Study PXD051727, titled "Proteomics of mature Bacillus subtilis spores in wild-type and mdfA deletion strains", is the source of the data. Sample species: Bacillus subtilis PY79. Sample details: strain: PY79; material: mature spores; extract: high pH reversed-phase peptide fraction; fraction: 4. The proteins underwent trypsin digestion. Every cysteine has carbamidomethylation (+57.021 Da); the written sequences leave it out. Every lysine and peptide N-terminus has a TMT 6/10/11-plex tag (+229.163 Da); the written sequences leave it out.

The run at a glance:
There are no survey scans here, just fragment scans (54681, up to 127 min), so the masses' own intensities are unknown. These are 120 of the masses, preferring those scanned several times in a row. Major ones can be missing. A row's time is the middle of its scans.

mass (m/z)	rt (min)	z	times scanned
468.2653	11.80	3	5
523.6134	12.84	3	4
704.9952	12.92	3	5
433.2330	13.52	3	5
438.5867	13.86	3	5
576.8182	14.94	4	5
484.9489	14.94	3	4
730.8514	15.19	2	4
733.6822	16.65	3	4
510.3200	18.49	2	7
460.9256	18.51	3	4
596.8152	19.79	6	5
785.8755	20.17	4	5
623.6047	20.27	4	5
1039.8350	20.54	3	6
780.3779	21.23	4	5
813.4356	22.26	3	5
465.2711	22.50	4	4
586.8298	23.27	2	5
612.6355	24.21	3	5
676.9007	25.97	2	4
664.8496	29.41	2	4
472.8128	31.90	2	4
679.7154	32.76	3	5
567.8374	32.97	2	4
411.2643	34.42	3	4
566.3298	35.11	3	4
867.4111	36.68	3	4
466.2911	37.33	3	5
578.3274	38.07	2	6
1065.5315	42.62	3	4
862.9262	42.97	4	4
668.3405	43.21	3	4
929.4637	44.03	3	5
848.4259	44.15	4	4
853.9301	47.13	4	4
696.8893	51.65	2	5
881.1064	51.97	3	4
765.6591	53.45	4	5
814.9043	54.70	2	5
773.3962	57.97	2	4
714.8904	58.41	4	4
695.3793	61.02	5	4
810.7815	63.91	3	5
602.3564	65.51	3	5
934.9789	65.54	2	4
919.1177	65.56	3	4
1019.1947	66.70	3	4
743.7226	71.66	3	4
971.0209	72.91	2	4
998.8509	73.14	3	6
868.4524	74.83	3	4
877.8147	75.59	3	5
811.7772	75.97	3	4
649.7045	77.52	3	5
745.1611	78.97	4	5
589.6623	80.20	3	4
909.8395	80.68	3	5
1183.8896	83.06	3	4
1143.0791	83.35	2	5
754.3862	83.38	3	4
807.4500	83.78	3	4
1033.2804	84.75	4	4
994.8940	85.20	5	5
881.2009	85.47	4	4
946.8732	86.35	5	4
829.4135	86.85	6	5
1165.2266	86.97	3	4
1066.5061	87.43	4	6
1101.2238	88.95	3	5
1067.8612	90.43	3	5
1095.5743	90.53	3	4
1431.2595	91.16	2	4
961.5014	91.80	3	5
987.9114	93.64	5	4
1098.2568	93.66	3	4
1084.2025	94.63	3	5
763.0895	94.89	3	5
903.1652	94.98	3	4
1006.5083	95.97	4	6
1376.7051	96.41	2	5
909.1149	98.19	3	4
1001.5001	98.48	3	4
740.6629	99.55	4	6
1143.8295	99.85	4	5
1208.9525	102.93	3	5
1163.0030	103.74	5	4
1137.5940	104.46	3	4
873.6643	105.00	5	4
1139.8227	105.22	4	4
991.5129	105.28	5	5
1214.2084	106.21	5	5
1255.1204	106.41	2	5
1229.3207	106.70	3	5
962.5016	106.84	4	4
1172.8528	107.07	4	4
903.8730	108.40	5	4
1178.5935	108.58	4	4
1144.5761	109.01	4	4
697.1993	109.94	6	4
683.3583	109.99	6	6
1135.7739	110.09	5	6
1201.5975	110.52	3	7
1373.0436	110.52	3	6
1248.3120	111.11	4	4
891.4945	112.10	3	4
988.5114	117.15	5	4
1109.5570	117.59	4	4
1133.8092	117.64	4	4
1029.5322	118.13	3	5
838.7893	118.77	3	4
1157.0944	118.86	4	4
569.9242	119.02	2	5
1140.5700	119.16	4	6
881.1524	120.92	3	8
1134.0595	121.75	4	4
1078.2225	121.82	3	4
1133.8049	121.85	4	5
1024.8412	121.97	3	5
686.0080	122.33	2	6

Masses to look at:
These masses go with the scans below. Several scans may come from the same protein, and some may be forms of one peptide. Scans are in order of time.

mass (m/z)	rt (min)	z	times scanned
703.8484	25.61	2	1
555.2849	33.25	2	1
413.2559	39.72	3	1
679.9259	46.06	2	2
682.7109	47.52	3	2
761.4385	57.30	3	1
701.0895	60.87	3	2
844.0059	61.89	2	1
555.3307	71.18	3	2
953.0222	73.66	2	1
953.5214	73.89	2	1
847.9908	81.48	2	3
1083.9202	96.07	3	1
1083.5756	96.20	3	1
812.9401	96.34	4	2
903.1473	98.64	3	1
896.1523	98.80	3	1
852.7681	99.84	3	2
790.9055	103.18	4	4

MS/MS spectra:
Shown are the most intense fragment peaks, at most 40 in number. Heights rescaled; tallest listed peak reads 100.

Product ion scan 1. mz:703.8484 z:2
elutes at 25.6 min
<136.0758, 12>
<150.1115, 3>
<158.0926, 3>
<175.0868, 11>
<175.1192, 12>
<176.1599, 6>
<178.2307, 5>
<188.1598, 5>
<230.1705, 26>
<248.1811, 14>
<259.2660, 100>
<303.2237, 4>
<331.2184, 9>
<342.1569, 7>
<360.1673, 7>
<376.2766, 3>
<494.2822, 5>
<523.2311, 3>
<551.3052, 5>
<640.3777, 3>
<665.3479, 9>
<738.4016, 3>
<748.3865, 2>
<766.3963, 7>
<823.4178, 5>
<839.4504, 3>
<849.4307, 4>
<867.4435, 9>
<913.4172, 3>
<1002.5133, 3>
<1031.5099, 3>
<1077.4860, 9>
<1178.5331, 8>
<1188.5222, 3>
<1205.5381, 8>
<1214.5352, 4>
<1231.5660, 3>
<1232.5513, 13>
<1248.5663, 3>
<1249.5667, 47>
Interpretation: TYGNTTYW(+15.99)R
Estimated confidence: 0.75
Also possible: none
Annotated peaks: 136.0758 = imm Y; 158.0926 = y1-17; 175.1192 = y1; 230.1705 = cleaved tag; 303.2237 = a1; 331.2184 = b1; 360.1673 = y2-17; 494.2822 = b2; 523.2311 = y3-17; 551.3052 = b3; 665.3479 = b4; 738.4016 = a5; 748.3865 = b5-18; 766.3963 = b5; 839.4504 = a6; 849.4307 = b6-18; 867.4435 = b6; 913.4172 = y7

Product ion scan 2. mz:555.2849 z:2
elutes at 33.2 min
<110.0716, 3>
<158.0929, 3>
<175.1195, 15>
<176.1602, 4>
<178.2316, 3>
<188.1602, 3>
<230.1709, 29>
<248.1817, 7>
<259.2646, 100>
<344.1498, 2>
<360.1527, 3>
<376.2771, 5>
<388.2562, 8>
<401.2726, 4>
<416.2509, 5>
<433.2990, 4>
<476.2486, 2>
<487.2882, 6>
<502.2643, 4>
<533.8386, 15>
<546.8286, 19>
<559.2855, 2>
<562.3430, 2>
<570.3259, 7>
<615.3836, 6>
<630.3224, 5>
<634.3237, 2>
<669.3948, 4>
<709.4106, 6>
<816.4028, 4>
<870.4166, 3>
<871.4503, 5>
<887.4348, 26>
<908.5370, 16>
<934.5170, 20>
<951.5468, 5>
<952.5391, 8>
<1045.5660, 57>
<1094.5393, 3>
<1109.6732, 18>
Interpretation: WAM(+15.99)VSDR
Estimated confidence: 0.90
Also possible: none
Annotated peaks: 158.0929 = y1-17; 175.1195 = y1; 230.1709 = cleaved tag; 360.1527 = y3-17; 388.2562 = a1; 416.2509 = b1; 476.2486 = y4; 487.2882 = b2; 559.2855 = y5-64; 570.3259 = b3-64; 630.3224 = y6-64; 634.3237 = b3; 669.3948 = b4-64; 871.4503 = b6-64

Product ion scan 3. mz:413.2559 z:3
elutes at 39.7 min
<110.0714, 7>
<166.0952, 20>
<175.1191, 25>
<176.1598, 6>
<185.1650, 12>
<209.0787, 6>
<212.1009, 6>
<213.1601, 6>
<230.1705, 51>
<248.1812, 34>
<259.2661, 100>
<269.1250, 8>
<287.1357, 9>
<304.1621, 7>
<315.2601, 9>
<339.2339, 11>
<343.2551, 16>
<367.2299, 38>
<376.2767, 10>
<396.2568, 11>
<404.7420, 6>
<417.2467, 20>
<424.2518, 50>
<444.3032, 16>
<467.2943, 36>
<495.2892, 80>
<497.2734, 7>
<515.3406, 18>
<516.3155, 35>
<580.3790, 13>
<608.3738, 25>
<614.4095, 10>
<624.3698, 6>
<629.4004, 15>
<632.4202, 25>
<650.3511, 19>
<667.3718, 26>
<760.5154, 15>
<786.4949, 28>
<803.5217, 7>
Interpretation: HGALIVIER isolated at M+1
Estimated confidence: 0.90
Also possible: none
Annotated peaks: 110.0714 = imm H; 175.1191 = y1; 185.1650 = IV-28 internal; 213.1601 = IV internal; 230.1705 = cleaved tag; 287.1357 = y2-17; 304.1621 = y2; 339.2339 = a1; 367.2299 = b1; 396.2568 = a2; 417.2467 = y3; 424.2518 = b2; 467.2943 = a3; 495.2892 = b3; 516.3155 = y4; 580.3790 = a4; 608.3738 = b4; 629.4004 = y5

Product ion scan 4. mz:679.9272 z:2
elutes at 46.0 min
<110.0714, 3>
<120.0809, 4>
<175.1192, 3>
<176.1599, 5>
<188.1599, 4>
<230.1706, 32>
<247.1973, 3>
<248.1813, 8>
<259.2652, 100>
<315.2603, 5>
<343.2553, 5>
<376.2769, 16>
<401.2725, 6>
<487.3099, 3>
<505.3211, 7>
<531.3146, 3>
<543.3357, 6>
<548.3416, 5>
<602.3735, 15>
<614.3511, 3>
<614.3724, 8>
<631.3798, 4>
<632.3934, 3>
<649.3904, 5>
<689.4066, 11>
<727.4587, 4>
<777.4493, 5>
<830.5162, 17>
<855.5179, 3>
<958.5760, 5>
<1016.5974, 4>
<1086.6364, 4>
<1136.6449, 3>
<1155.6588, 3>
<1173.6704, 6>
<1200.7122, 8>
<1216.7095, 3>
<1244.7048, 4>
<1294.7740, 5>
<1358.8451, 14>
Interpretation: IAEAIQQK
Estimated confidence: 0.99
Also possible: none
Annotated peaks: 230.1706 = cleaved tag; 315.2603 = a1; 343.2553 = b1; 376.2769 = y1; 487.3099 = y2-17; 543.3357 = b3; 614.3724 = b4; 632.3934 = y3; 727.4587 = b5; 855.5179 = b6; 1016.5974 = y7; 1358.8451 = parent

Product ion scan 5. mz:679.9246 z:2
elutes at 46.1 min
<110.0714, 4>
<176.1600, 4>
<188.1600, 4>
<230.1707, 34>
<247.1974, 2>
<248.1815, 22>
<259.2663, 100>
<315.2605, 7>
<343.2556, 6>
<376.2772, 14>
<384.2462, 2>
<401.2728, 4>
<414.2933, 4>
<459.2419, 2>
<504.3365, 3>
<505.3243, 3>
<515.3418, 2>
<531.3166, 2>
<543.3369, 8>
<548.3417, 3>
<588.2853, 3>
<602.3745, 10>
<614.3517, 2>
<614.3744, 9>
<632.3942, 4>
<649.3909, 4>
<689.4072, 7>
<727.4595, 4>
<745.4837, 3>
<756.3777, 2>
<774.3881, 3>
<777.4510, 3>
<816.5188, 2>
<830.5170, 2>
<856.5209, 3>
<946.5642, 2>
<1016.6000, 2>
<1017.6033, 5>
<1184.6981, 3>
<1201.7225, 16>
The same precursor as scan 4 and at about the same time. Recurring here: scan 4's b1, b3, b4, b5, y1, y3 and y7.
Interpretation: IAEAIQQK
Estimated confidence: 0.99
Also possible: none
Annotated peaks: 230.1707 = cleaved tag; 315.2605 = a1; 343.2556 = b1; 376.2772 = y1; 414.2933 = b2; 504.3365 = y2; 515.3418 = a3; 543.3369 = b3; 614.3744 = b4; 632.3942 = y3; 727.4595 = b5; 745.4837 = y4; 816.5188 = y5; 1016.6000 = y7

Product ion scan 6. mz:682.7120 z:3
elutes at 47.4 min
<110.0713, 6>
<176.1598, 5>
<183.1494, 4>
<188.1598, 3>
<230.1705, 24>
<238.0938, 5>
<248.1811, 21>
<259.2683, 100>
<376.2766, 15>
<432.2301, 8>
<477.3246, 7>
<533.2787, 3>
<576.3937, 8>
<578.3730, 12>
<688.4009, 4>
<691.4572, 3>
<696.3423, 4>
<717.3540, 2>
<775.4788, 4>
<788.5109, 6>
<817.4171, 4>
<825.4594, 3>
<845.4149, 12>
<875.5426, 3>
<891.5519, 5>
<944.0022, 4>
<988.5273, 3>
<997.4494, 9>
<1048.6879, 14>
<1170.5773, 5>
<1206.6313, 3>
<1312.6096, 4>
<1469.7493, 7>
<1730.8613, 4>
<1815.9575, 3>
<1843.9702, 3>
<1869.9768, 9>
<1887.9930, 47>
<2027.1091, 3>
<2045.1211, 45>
Interpretation: SDTYWDKDTVK isolated at M+1
Estimated confidence: 0.98
Also possible: none
Annotated peaks: 230.1705 = cleaved tag; 376.2766 = y1; 432.2301 = b2; 533.2787 = b3; 576.3937 = y3; 696.3423 = b4; 997.4494 = b6; 1048.6879 = y5; 2045.1211 = parent

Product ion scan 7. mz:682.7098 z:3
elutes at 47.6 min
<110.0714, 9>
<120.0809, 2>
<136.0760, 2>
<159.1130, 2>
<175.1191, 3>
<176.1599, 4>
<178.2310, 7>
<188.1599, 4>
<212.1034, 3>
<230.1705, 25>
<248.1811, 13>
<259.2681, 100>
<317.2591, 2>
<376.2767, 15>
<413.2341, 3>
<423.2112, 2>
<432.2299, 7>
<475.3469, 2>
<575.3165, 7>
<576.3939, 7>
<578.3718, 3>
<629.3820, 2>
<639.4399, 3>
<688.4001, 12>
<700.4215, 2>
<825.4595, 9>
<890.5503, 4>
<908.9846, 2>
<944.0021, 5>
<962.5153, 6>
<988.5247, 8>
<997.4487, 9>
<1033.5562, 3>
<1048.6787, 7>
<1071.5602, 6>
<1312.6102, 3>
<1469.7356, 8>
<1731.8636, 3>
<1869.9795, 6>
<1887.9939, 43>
Interpretation: SDTYWDKDTVK isolated at M+1
Estimated confidence: 0.99
Also possible: none
Annotated peaks: 136.0760 = imm Y; 230.1705 = cleaved tag; 376.2767 = y1; 432.2299 = b2; 475.3469 = y2; 576.3939 = y3; 997.4487 = b6; 1048.6787 = y5; 1469.7356 = b8

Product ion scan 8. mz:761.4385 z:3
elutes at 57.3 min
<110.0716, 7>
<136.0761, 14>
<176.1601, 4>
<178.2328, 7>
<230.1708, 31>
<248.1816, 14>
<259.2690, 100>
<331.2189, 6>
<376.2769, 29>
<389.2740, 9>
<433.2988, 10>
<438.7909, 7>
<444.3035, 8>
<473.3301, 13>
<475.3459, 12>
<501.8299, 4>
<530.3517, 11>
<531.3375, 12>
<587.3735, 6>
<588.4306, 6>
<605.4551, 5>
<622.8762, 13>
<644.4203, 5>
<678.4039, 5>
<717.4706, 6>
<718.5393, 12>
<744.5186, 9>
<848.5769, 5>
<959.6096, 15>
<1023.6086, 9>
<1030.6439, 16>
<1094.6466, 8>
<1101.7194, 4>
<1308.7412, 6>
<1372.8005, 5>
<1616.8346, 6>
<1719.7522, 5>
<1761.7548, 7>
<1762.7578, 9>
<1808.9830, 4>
Interpretation: KAFAM(+15.99)AVDQEEIVK
Estimated confidence: 0.99
Also possible: none
Annotated peaks: 230.1708 = cleaved tag; 376.2769 = y1; 438.7909 = b4^2+; 475.3459 = y2; 588.4306 = y3; 717.4706 = y4; 959.6096 = b5-64; 1023.6086 = b5; 1030.6439 = b6-64; 1094.6466 = b6; 1308.7412 = b8; 1372.8005 = b9-64

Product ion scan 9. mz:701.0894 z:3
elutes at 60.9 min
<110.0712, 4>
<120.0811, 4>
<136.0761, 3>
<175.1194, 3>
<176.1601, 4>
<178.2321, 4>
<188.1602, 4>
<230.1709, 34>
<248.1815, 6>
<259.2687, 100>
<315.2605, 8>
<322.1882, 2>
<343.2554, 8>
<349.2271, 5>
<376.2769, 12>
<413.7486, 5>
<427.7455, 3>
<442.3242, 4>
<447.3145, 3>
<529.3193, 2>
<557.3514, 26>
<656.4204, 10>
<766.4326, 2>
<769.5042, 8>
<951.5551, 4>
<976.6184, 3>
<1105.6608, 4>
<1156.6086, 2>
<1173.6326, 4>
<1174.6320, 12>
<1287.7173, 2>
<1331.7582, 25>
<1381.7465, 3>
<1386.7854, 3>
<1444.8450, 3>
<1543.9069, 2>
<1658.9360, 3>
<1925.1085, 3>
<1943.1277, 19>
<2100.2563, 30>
Interpretation: none found
Some peaks fit a peptide that may have been co-isolated: LVDVLPEENKEK, charge 3, m/z 700.76; its peaks: 376.2769 = y1; 442.3242 = b2; 557.3514 = b3; 656.4204 = b4; 769.5042 = b5; 976.6184 = y4; 1105.6608 = y5; 1331.7582 = y7; 1444.8450 = y8; 1543.9069 = y9; 1658.9360 = y10

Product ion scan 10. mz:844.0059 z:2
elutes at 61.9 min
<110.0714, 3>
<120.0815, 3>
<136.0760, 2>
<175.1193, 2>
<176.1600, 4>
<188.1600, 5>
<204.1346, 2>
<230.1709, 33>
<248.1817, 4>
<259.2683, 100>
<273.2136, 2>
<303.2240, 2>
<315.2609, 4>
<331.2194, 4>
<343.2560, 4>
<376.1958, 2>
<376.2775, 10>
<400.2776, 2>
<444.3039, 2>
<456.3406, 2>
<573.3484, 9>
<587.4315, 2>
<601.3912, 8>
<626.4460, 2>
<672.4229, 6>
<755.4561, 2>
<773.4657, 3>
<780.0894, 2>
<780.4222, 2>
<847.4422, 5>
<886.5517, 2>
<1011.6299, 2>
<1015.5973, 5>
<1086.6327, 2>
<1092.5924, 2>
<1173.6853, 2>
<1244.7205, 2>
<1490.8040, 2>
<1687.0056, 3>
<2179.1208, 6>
Interpretation: TLEVTLEAPQK
Estimated confidence: 0.99
Also possible: none
Annotated peaks: 230.1709 = cleaved tag; 303.2240 = a1; 331.2194 = b1; 376.2775 = y1; 444.3039 = b2; 573.3484 = b3; 601.3912 = y3; 672.4229 = b4; 755.4561 = b5-18; 773.4657 = b5; 886.5517 = b6; 1015.5973 = b7; 1086.6327 = b8; 1687.0056 = parent

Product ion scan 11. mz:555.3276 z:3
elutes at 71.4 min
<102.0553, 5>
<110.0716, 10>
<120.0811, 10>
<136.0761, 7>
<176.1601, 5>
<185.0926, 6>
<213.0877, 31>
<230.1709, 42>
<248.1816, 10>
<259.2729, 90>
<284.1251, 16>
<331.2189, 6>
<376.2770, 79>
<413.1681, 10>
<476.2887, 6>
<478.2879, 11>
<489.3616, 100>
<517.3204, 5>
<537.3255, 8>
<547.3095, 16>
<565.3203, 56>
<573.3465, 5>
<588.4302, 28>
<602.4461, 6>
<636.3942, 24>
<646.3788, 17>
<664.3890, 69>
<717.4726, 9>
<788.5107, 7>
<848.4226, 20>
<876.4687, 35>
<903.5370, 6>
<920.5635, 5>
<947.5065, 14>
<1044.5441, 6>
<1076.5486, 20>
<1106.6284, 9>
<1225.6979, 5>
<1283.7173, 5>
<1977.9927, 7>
Interpretation: TFSVPDAEVLK
Estimated confidence: 0.99
Also possible: none
Annotated peaks: 102.0553 = imm E; 120.0811 = imm F; 185.0926 = PD-28 internal; 213.0877 = PD internal; 230.1709 = cleaved tag; 284.1251 = PDA internal; 331.2189 = b1; 376.2770 = y1; 413.1681 = PDAE internal; 478.2879 = b2; 489.3616 = y2; 537.3255 = a3; 547.3095 = b3-18; 565.3203 = b3; 588.4302 = y3; 636.3942 = a4; 646.3788 = b4-18; 664.3890 = b4; 717.4726 = y4; 788.5107 = y5; 876.4687 = b6; 903.5370 = y6; 947.5065 = b7; 1076.5486 = b8

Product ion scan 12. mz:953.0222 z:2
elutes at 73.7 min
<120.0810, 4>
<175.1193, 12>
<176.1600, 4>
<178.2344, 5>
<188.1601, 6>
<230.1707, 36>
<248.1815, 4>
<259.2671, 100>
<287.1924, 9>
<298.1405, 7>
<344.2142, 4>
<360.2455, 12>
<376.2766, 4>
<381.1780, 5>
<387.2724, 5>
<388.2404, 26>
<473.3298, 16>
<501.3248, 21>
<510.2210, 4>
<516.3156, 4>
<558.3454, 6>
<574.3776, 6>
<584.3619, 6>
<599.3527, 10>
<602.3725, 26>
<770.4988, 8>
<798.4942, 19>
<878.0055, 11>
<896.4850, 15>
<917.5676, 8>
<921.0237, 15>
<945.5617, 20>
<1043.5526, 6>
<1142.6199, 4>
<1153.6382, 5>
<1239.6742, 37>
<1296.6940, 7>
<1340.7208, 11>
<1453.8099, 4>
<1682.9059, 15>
Interpretation: GTITPVFPAEM(+15.99)EVLR
Estimated confidence: 0.99
Also possible: none
Annotated peaks: 120.0810 = imm F; 175.1193 = y1; 230.1707 = cleaved tag; 287.1924 = b1; 298.1405 = PAE internal; 360.2455 = a2; 387.2724 = y3; 388.2404 = b2; 473.3298 = a3; 501.3248 = b3; 516.3156 = y4; 574.3776 = a4; 584.3619 = b4-18; 599.3527 = y5-64; 602.3725 = b4; 770.4988 = a6; 798.4942 = b6; 896.4850 = y8-64; 917.5676 = a7; 921.0237 = parent-64^2+; 945.5617 = b7; 1043.5526 = y9-64; 1142.6199 = y10-64; 1239.6742 = y11-64; 1340.7208 = y12-64; 1453.8099 = y13-64

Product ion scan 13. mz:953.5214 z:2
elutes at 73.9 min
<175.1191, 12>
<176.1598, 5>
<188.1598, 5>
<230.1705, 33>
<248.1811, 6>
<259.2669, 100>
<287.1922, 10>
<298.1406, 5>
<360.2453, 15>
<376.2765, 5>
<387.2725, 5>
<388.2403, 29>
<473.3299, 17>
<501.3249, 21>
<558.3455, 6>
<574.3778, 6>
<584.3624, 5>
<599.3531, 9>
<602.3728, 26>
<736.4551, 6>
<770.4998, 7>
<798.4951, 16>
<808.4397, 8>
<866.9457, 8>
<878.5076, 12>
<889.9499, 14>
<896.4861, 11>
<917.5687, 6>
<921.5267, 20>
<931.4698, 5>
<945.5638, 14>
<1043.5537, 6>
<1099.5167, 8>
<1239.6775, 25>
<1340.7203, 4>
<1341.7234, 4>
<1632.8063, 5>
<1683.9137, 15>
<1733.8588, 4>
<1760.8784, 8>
Interpretation: GTITPVFPAEM(+15.99)EVLR isolated at M+1
Estimated confidence: 0.99
Also possible: none
Annotated peaks: 175.1191 = y1; 230.1705 = cleaved tag; 287.1922 = b1; 298.1406 = PAE internal; 360.2453 = a2; 387.2725 = y3; 388.2403 = b2; 473.3299 = a3; 501.3249 = b3; 574.3778 = a4; 584.3624 = b4-18; 599.3531 = y5-64; 602.3728 = b4; 770.4998 = a6; 798.4951 = b6; 896.4861 = y8-64; 917.5687 = a7; 945.5638 = b7; 1043.5537 = y9-64; 1239.6775 = y11-64; 1340.7203 = y12-64; 1341.7234 = y12-64 M+1

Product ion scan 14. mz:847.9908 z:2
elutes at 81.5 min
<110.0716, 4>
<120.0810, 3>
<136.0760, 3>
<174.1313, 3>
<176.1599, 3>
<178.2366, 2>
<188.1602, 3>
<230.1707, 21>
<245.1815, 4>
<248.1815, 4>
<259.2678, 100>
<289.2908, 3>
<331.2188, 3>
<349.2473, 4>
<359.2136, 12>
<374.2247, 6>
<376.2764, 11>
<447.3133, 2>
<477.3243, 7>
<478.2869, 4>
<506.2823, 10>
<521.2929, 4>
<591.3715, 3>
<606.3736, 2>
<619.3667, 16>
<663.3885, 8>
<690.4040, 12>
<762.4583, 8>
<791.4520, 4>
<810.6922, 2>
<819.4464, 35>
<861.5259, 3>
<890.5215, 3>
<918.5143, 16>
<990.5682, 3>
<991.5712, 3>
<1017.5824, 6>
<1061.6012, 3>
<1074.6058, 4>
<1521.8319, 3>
Interpretation: EFISAITYYK isolated at M+2
Estimated confidence: 0.95
Also possible: none
Annotated peaks: 120.0810 = imm F; 136.0760 = imm Y; 230.1707 = cleaved tag; 331.2188 = a1; 359.2136 = b1; 376.2764 = y1; 478.2869 = a2; 506.2823 = b2; 591.3715 = a3; 619.3667 = b3; 890.5215 = b6; 991.5712 = b7; 1074.6058 = y7

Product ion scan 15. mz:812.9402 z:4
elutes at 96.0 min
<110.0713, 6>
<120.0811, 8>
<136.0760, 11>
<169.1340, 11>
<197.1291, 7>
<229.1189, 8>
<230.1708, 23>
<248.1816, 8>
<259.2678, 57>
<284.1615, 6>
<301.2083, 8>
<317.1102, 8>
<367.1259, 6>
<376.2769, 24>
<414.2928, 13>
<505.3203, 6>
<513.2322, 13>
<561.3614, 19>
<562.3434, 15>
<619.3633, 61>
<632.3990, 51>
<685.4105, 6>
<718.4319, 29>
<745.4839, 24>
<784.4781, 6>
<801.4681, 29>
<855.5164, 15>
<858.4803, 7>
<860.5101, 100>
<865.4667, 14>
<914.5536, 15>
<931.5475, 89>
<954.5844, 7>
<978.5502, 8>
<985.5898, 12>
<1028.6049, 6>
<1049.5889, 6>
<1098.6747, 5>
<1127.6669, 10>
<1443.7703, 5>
Interpretation: ALFALDAPVSGGDIGAQN(+0.98)GTLAIM(+15.99)VGGEK isolated at M+1
Estimated confidence: 0.70
Also possible: ALFALDAPVSGGDIGAQNGTLAIM(+15.99)VGGEK isolated at M+2 (0.15)
The 1 Da shift has two readings: isotope or deamidation.
Annotated peaks for the leading candidate: 120.0811 = imm F; 169.1340 = PV-28 internal; 197.1291 = PV internal; 229.1189 = LD internal; 230.1708 = cleaved tag; 284.1615 = PVS internal; 301.2083 = b1; 317.1102 = SGGD internal; 376.2769 = y1; 414.2928 = b2; 505.3203 = y2; 513.2322 = PVSGGD internal; 561.3614 = b3; 562.3434 = y3; 619.3633 = y4; 632.3990 = b4; 718.4319 = y5; 745.4839 = b5; 801.4681 = y6-64; 860.5101 = b6; 865.4667 = y6; 914.5536 = y7-64; 931.5475 = b7; 978.5502 = y7; 985.5898 = y8-64; 1028.6049 = b8; 1049.5889 = y8; 1098.6747 = y9-64; 1127.6669 = b9; 1443.7703 = b13

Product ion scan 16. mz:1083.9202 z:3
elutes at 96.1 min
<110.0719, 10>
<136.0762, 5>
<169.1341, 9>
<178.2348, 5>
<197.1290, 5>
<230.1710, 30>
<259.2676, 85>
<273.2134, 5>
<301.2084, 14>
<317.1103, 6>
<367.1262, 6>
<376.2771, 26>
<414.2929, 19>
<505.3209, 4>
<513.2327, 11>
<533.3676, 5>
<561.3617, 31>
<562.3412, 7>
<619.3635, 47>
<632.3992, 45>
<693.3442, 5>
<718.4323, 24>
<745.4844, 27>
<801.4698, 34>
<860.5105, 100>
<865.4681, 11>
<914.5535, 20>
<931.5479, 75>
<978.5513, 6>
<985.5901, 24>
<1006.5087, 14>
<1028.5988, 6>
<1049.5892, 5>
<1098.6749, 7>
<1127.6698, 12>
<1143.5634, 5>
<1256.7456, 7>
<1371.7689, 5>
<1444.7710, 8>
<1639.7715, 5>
Interpretation: ALFALDAPVSGGDIGAQN(+0.98)GTLAIM(+15.99)VGGEK isolated at M+2
Estimated confidence: 0.50
Also possible: ALFALDAPVSGGDIGAQNGTLAIM(+15.99)VGGEK isolated at M+3 (0.35)
The 1 Da shift has two readings: isotope or deamidation.
Annotated peaks for the leading candidate: 169.1341 = PV-28 internal; 197.1290 = PV internal; 230.1710 = cleaved tag; 273.2134 = a1; 301.2084 = b1; 317.1103 = SGGD internal; 376.2771 = y1; 414.2929 = b2; 505.3209 = y2; 513.2327 = PVSGGD internal; 533.3676 = a3; 561.3617 = b3; 562.3412 = y3; 619.3635 = y4; 632.3992 = b4; 718.4323 = y5; 745.4844 = b5; 801.4698 = y6-64; 860.5105 = b6; 865.4681 = y6; 914.5535 = y7-64; 931.5479 = b7; 978.5513 = y7; 985.5901 = y8-64; 1028.5988 = b8; 1049.5892 = y8; 1098.6749 = y9-64; 1127.6698 = b9; 1256.7456 = y11-64; 1371.7689 = y12-64

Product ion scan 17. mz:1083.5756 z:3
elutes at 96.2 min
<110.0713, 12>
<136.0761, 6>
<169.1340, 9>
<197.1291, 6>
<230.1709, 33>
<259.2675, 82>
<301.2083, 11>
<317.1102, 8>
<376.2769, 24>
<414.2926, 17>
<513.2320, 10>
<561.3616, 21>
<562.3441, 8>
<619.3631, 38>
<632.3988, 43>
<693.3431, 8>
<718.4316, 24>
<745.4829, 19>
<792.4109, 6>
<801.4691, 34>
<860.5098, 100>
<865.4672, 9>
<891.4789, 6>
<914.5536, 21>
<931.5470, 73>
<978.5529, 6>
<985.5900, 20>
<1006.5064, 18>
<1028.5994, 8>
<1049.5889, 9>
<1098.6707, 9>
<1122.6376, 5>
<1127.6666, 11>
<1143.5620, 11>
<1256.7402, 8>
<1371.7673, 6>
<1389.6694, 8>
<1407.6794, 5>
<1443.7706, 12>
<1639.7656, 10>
Interpretation: ALFALDAPVSGGDIGAQ(+0.98)N(+0.98)GTLAIM(+15.99)VGGEK
Estimated confidence: 0.45
Also possible: ALFALDAPVSGGDIGAQN(+0.98)GTLAIM(+15.99)VGGEK isolated at M+1 (0.45)
The 1 Da shift has two readings: isotope or deamidation.
Annotated peaks for the leading candidate: 169.1340 = PV-28 internal; 197.1291 = PV internal; 230.1709 = cleaved tag; 301.2083 = b1; 317.1102 = SGGD internal; 376.2769 = y1; 414.2926 = b2; 513.2320 = PVSGGD internal; 561.3616 = b3; 562.3441 = y3; 619.3631 = y4; 632.3988 = b4; 718.4316 = y5; 745.4829 = b5; 801.4691 = y6-64; 860.5098 = b6; 865.4672 = y6; 914.5536 = y7-64; 931.5470 = b7; 978.5529 = y7; 985.5900 = y8-64; 1028.5994 = b8; 1049.5889 = y8; 1098.6707 = y9-64; 1127.6666 = b9; 1256.7402 = y11-64; 1371.7673 = y12-64; 1443.7706 = b13

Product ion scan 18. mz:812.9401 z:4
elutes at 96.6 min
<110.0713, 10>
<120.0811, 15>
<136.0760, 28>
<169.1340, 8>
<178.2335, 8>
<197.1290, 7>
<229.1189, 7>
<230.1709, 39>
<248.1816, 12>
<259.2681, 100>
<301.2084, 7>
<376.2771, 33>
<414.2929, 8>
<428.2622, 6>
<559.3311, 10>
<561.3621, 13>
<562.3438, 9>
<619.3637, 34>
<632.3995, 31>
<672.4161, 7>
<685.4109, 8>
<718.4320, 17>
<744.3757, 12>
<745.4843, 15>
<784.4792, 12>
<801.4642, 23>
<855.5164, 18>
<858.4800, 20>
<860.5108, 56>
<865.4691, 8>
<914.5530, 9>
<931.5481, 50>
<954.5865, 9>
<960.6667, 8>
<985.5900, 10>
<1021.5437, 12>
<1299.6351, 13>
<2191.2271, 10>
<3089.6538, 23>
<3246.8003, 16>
Interpretation: ALFALDAPVSGGDIGAQN(+0.98)GTLAIM(+15.99)VGGEK isolated at M+1
Estimated confidence: 0.70
Also possible: ALFALDAPVSGGDIGAQNGTLAIM(+15.99)VGGEK isolated at M+2 (0.15)
The 1 Da shift has two readings: isotope or deamidation.
Annotated peaks for the leading candidate: 120.0811 = imm F; 230.1709 = cleaved tag; 301.2084 = b1; 376.2771 = y1; 414.2929 = b2; 561.3621 = b3; 562.3438 = y3; 619.3637 = y4; 632.3995 = b4; 718.4320 = y5; 745.4843 = b5; 801.4642 = y6-64; 860.5108 = b6; 865.4691 = y6; 914.5530 = y7-64; 931.5481 = b7; 985.5900 = y8-64

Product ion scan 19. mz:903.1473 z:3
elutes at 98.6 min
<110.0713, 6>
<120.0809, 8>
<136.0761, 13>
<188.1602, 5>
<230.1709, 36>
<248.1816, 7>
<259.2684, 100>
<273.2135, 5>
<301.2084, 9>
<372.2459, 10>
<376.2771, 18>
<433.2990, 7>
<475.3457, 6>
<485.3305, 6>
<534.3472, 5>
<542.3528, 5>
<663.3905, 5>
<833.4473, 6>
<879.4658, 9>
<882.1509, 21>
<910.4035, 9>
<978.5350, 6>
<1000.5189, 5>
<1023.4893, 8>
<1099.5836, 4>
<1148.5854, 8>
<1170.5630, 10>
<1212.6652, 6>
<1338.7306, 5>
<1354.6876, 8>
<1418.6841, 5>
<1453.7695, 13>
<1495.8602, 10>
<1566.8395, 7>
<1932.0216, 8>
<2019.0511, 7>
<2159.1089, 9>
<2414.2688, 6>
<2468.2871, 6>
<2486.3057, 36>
Interpretation: unknown

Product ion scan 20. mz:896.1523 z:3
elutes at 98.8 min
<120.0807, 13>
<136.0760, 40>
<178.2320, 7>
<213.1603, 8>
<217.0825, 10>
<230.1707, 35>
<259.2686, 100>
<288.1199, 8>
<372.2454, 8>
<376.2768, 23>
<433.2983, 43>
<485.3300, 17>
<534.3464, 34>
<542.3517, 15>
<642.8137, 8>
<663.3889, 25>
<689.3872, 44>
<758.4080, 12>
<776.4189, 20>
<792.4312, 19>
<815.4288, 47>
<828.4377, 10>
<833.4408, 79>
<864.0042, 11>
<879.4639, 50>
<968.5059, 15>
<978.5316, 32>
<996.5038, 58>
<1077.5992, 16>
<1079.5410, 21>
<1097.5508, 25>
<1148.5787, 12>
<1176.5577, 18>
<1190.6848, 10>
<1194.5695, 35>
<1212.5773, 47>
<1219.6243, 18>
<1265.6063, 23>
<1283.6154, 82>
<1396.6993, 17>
Interpretation: AALGM(+15.99)SGYTDALVLVVSEETGK isolated at M+1
Estimated confidence: 0.99
Also possible: none
Annotated peaks: 136.0760 = imm Y; 213.1603 = LV internal; 217.0825 = TD internal; 230.1707 = cleaved tag; 288.1199 = TDA internal; 372.2454 = b2; 376.2768 = y1; 433.2983 = y2; 485.3300 = b3; 534.3464 = y3; 542.3517 = b4; 663.3889 = y4; 689.3872 = b5; 758.4080 = b6-18; 776.4189 = b6; 792.4312 = y5; 815.4288 = b7-18; 833.4408 = b7; 879.4639 = y6; 968.5059 = a8; 978.5316 = y7; 996.5038 = b8; 1077.5992 = y8; 1079.5410 = b9-18; 1097.5508 = b9; 1148.5787 = b10-64; 1190.6848 = y9; 1194.5695 = b10-18; 1212.5773 = b10; 1219.6243 = b11-64; 1265.6063 = b11-18; 1283.6154 = b11; 1396.6993 = b12

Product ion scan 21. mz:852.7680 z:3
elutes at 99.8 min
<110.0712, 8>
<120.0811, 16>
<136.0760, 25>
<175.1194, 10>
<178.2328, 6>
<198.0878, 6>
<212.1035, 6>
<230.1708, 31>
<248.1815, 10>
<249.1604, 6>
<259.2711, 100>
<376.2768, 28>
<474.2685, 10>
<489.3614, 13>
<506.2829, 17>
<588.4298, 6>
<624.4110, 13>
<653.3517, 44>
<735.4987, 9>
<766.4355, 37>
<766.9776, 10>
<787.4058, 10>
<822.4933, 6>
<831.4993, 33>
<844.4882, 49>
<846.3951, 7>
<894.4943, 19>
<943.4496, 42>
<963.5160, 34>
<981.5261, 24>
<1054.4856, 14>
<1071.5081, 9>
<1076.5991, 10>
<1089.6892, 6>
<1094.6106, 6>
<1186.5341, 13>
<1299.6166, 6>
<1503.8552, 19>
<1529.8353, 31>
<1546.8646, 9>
Interpretation: FEFLQSLYLDQPNEEGIER
Estimated confidence: 0.99
Also possible: none
Annotated peaks: 120.0811 = imm F; 136.0760 = imm Y; 175.1194 = y1; 212.1035 = PN internal; 230.1708 = cleaved tag; 474.2685 = y4; 506.2829 = b2; 653.3517 = b3; 766.4355 = b4; 846.3951 = y7; 894.4943 = b5; 943.4496 = y8; 963.5160 = b6-18; 981.5261 = b6; 1054.4856 = y9-17; 1071.5081 = y9; 1076.5991 = b7-18; 1094.6106 = b7; 1186.5341 = y10; 1299.6166 = y11

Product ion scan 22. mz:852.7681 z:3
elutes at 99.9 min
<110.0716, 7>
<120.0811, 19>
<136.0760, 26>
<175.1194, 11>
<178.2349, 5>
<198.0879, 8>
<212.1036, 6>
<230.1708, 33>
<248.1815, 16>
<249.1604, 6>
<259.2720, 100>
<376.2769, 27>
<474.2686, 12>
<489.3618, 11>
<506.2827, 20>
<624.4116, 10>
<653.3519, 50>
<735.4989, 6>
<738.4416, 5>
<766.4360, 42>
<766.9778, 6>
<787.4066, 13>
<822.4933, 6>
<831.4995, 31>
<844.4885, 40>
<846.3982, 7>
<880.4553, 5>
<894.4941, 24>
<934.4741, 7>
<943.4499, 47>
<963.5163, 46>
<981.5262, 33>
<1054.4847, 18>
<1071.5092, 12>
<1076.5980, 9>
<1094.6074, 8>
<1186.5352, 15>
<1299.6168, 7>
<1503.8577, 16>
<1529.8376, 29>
The same precursor as scan 21 and at about the same time. Recurring here: scan 21's b7, y1, y4, y7, y8, y9, y10 and y11.
Interpretation: FEFLQSLYLDQPNEEGIER
Estimated confidence: 0.99
Also possible: none
Annotated peaks: 120.0811 = imm F; 136.0760 = imm Y; 175.1194 = y1; 212.1036 = PN internal; 230.1708 = cleaved tag; 474.2686 = y4; 506.2827 = b2; 653.3519 = b3; 738.4416 = a4; 766.4360 = b4; 846.3982 = y7; 894.4941 = b5; 943.4499 = y8; 963.5163 = b6-18; 981.5262 = b6; 1054.4847 = y9-17; 1071.5092 = y9; 1076.5980 = b7-18; 1094.6074 = b7; 1186.5352 = y10; 1299.6168 = y11

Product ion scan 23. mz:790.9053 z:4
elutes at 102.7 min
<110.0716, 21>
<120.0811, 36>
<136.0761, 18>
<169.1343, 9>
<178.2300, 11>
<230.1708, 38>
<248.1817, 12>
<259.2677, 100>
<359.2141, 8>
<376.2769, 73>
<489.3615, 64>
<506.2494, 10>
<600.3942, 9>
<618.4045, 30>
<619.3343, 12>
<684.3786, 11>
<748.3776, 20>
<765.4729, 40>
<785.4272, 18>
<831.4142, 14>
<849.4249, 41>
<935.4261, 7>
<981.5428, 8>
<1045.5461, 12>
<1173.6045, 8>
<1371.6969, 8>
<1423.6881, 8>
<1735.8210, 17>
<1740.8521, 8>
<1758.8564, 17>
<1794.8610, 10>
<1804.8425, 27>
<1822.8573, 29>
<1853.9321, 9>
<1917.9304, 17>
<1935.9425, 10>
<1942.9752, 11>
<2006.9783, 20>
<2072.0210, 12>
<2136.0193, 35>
Interpretation: EM(+15.99)IETPVQFDYHSIAELM(+15.99)FELK
Estimated confidence: 0.99
Also possible: none
Annotated peaks: 110.0716 = imm H; 120.0811 = imm F; 136.0761 = imm Y; 230.1708 = cleaved tag; 359.2141 = b1; 376.2769 = y1; 489.3615 = y2; 506.2494 = b2; 600.3942 = y3-18; 618.4045 = y3; 619.3343 = b3; 684.3786 = b4-64; 748.3776 = b4; 765.4729 = y4; 785.4272 = b5-64; 831.4142 = b5-18; 849.4249 = b5; 981.5428 = b7-64; 1045.5461 = b7; 1173.6045 = b8; 1371.6969 = b10-64; 1735.8210 = b12; 1758.8564 = b13-64; 1794.8610 = a13; 1804.8425 = b13-18; 1822.8573 = b13; 1917.9304 = b14-18; 1935.9425 = b14; 1942.9752 = b15-64; 2006.9783 = b15; 2072.0210 = b16-64; 2136.0193 = b16

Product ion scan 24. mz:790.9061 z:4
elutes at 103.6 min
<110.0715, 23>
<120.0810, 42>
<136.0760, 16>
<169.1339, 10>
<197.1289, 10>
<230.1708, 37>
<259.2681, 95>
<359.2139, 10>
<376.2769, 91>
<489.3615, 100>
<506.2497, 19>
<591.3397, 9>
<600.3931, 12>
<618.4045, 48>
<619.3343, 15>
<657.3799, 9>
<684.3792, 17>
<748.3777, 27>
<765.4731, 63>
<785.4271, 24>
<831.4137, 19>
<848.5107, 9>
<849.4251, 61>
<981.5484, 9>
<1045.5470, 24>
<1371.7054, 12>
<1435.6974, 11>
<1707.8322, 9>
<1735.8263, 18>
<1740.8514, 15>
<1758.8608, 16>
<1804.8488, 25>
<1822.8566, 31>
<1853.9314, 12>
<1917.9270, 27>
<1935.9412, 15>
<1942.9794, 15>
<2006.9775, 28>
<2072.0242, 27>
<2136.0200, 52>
Same precursor as scan 23. Shared peaks include scan 23's b13, b14, b15, b16, y1, y2, y3 and y4.
Interpretation: EM(+15.99)IETPVQFDYHSIAELM(+15.99)FELK
Estimated confidence: 0.99
Also possible: none
Annotated peaks: 110.0715 = imm H; 120.0810 = imm F; 136.0760 = imm Y; 169.1339 = PV-28 internal; 197.1289 = PV internal; 230.1708 = cleaved tag; 359.2139 = b1; 376.2769 = y1; 489.3615 = y2; 506.2497 = b2; 591.3397 = a3; 600.3931 = y3-18; 618.4045 = y3; 619.3343 = b3; 684.3792 = b4-64; 748.3777 = b4; 765.4731 = y4; 785.4271 = b5-64; 831.4137 = b5-18; 848.5107 = y5-64; 849.4251 = b5; 981.5484 = b7-64; 1045.5470 = b7; 1371.7054 = b10-64; 1435.6974 = b10; 1707.8322 = a12; 1735.8263 = b12; 1758.8608 = b13-64; 1804.8488 = b13-18; 1822.8566 = b13; 1917.9270 = b14-18; 1935.9412 = b14; 1942.9794 = b15-64; 2006.9775 = b15; 2072.0242 = b16-64; 2136.0200 = b16

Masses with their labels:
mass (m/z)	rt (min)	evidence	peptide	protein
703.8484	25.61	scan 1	TYGNTTYW(+15.99)R (uncertain)	tgl, if the peptide is right
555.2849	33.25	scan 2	WAM(+15.99)VSDR	dppE
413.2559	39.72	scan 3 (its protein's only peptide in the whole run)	HGALIVIER isolated at M+1	cdaS (rests on one peptide)
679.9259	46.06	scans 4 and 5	IAEAIQQK	dppE
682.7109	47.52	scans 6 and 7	SDTYWDKDTVK isolated at M+1	dppE
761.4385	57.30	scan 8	KAFAM(+15.99)AVDQEEIVK	dppE
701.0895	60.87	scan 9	unassigned	-
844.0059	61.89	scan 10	TLEVTLEAPQK	dppE
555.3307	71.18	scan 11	TFSVPDAEVLK	rapC
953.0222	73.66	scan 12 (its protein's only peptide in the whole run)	GTITPVFPAEM(+15.99)EVLR	cotP (rests on one peptide)
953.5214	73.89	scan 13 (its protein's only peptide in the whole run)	GTITPVFPAEM(+15.99)EVLR isolated at M+1	cotP (rests on one peptide)
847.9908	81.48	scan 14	EFISAITYYK isolated at M+2	rapC
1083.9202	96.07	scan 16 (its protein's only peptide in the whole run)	ALFALDAPVSGGDIGAQN(+0.98)GTLAIM(+15.99)VGGEK isolated at M+2 (uncertain)	ykwC (rests on one peptide)
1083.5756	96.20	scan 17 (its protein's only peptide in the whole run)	ALFALDAPVSGGDIGAQ(+0.98)N(+0.98)GTLAIM(+15.99)VGGEK (uncertain)	ykwC (rests on one peptide)
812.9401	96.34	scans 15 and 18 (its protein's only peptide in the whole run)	ALFALDAPVSGGDIGAQN(+0.98)GTLAIM(+15.99)VGGEK isolated at M+1 (uncertain)	ykwC (rests on one peptide)
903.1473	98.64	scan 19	unassigned	-
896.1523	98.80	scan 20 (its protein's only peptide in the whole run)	AALGM(+15.99)SGYTDALVLVVSEETGK isolated at M+1	cdaS (rests on one peptide)
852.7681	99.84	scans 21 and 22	FEFLQSLYLDQPNEEGIER	rapC
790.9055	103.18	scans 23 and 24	EM(+15.99)IETPVQFDYHSIAELM(+15.99)FELK	tgl

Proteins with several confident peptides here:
- Scans 2, 4, 5, 6, 7, 8 and 10: 5 peptides of Dipeptide-binding protein DppE (dppE, P26906). These scans cover residues 173-183, 237-247, 253-259, 317-330 and 403-410 of its 543 residues.
- Scans 3 and 20: 2 peptides of Cyclic di-AMP synthase CdaS (cdaS, O31854). These scans cover residues 92-100 and 169-190 of its 207 residues.
- Scans 11, 14, 21 and 22: 3 peptides of Regulatory protein RapC (rapC, P94415). These scans cover residues 24-34, 117-126 and 305-323 of its 382 residues.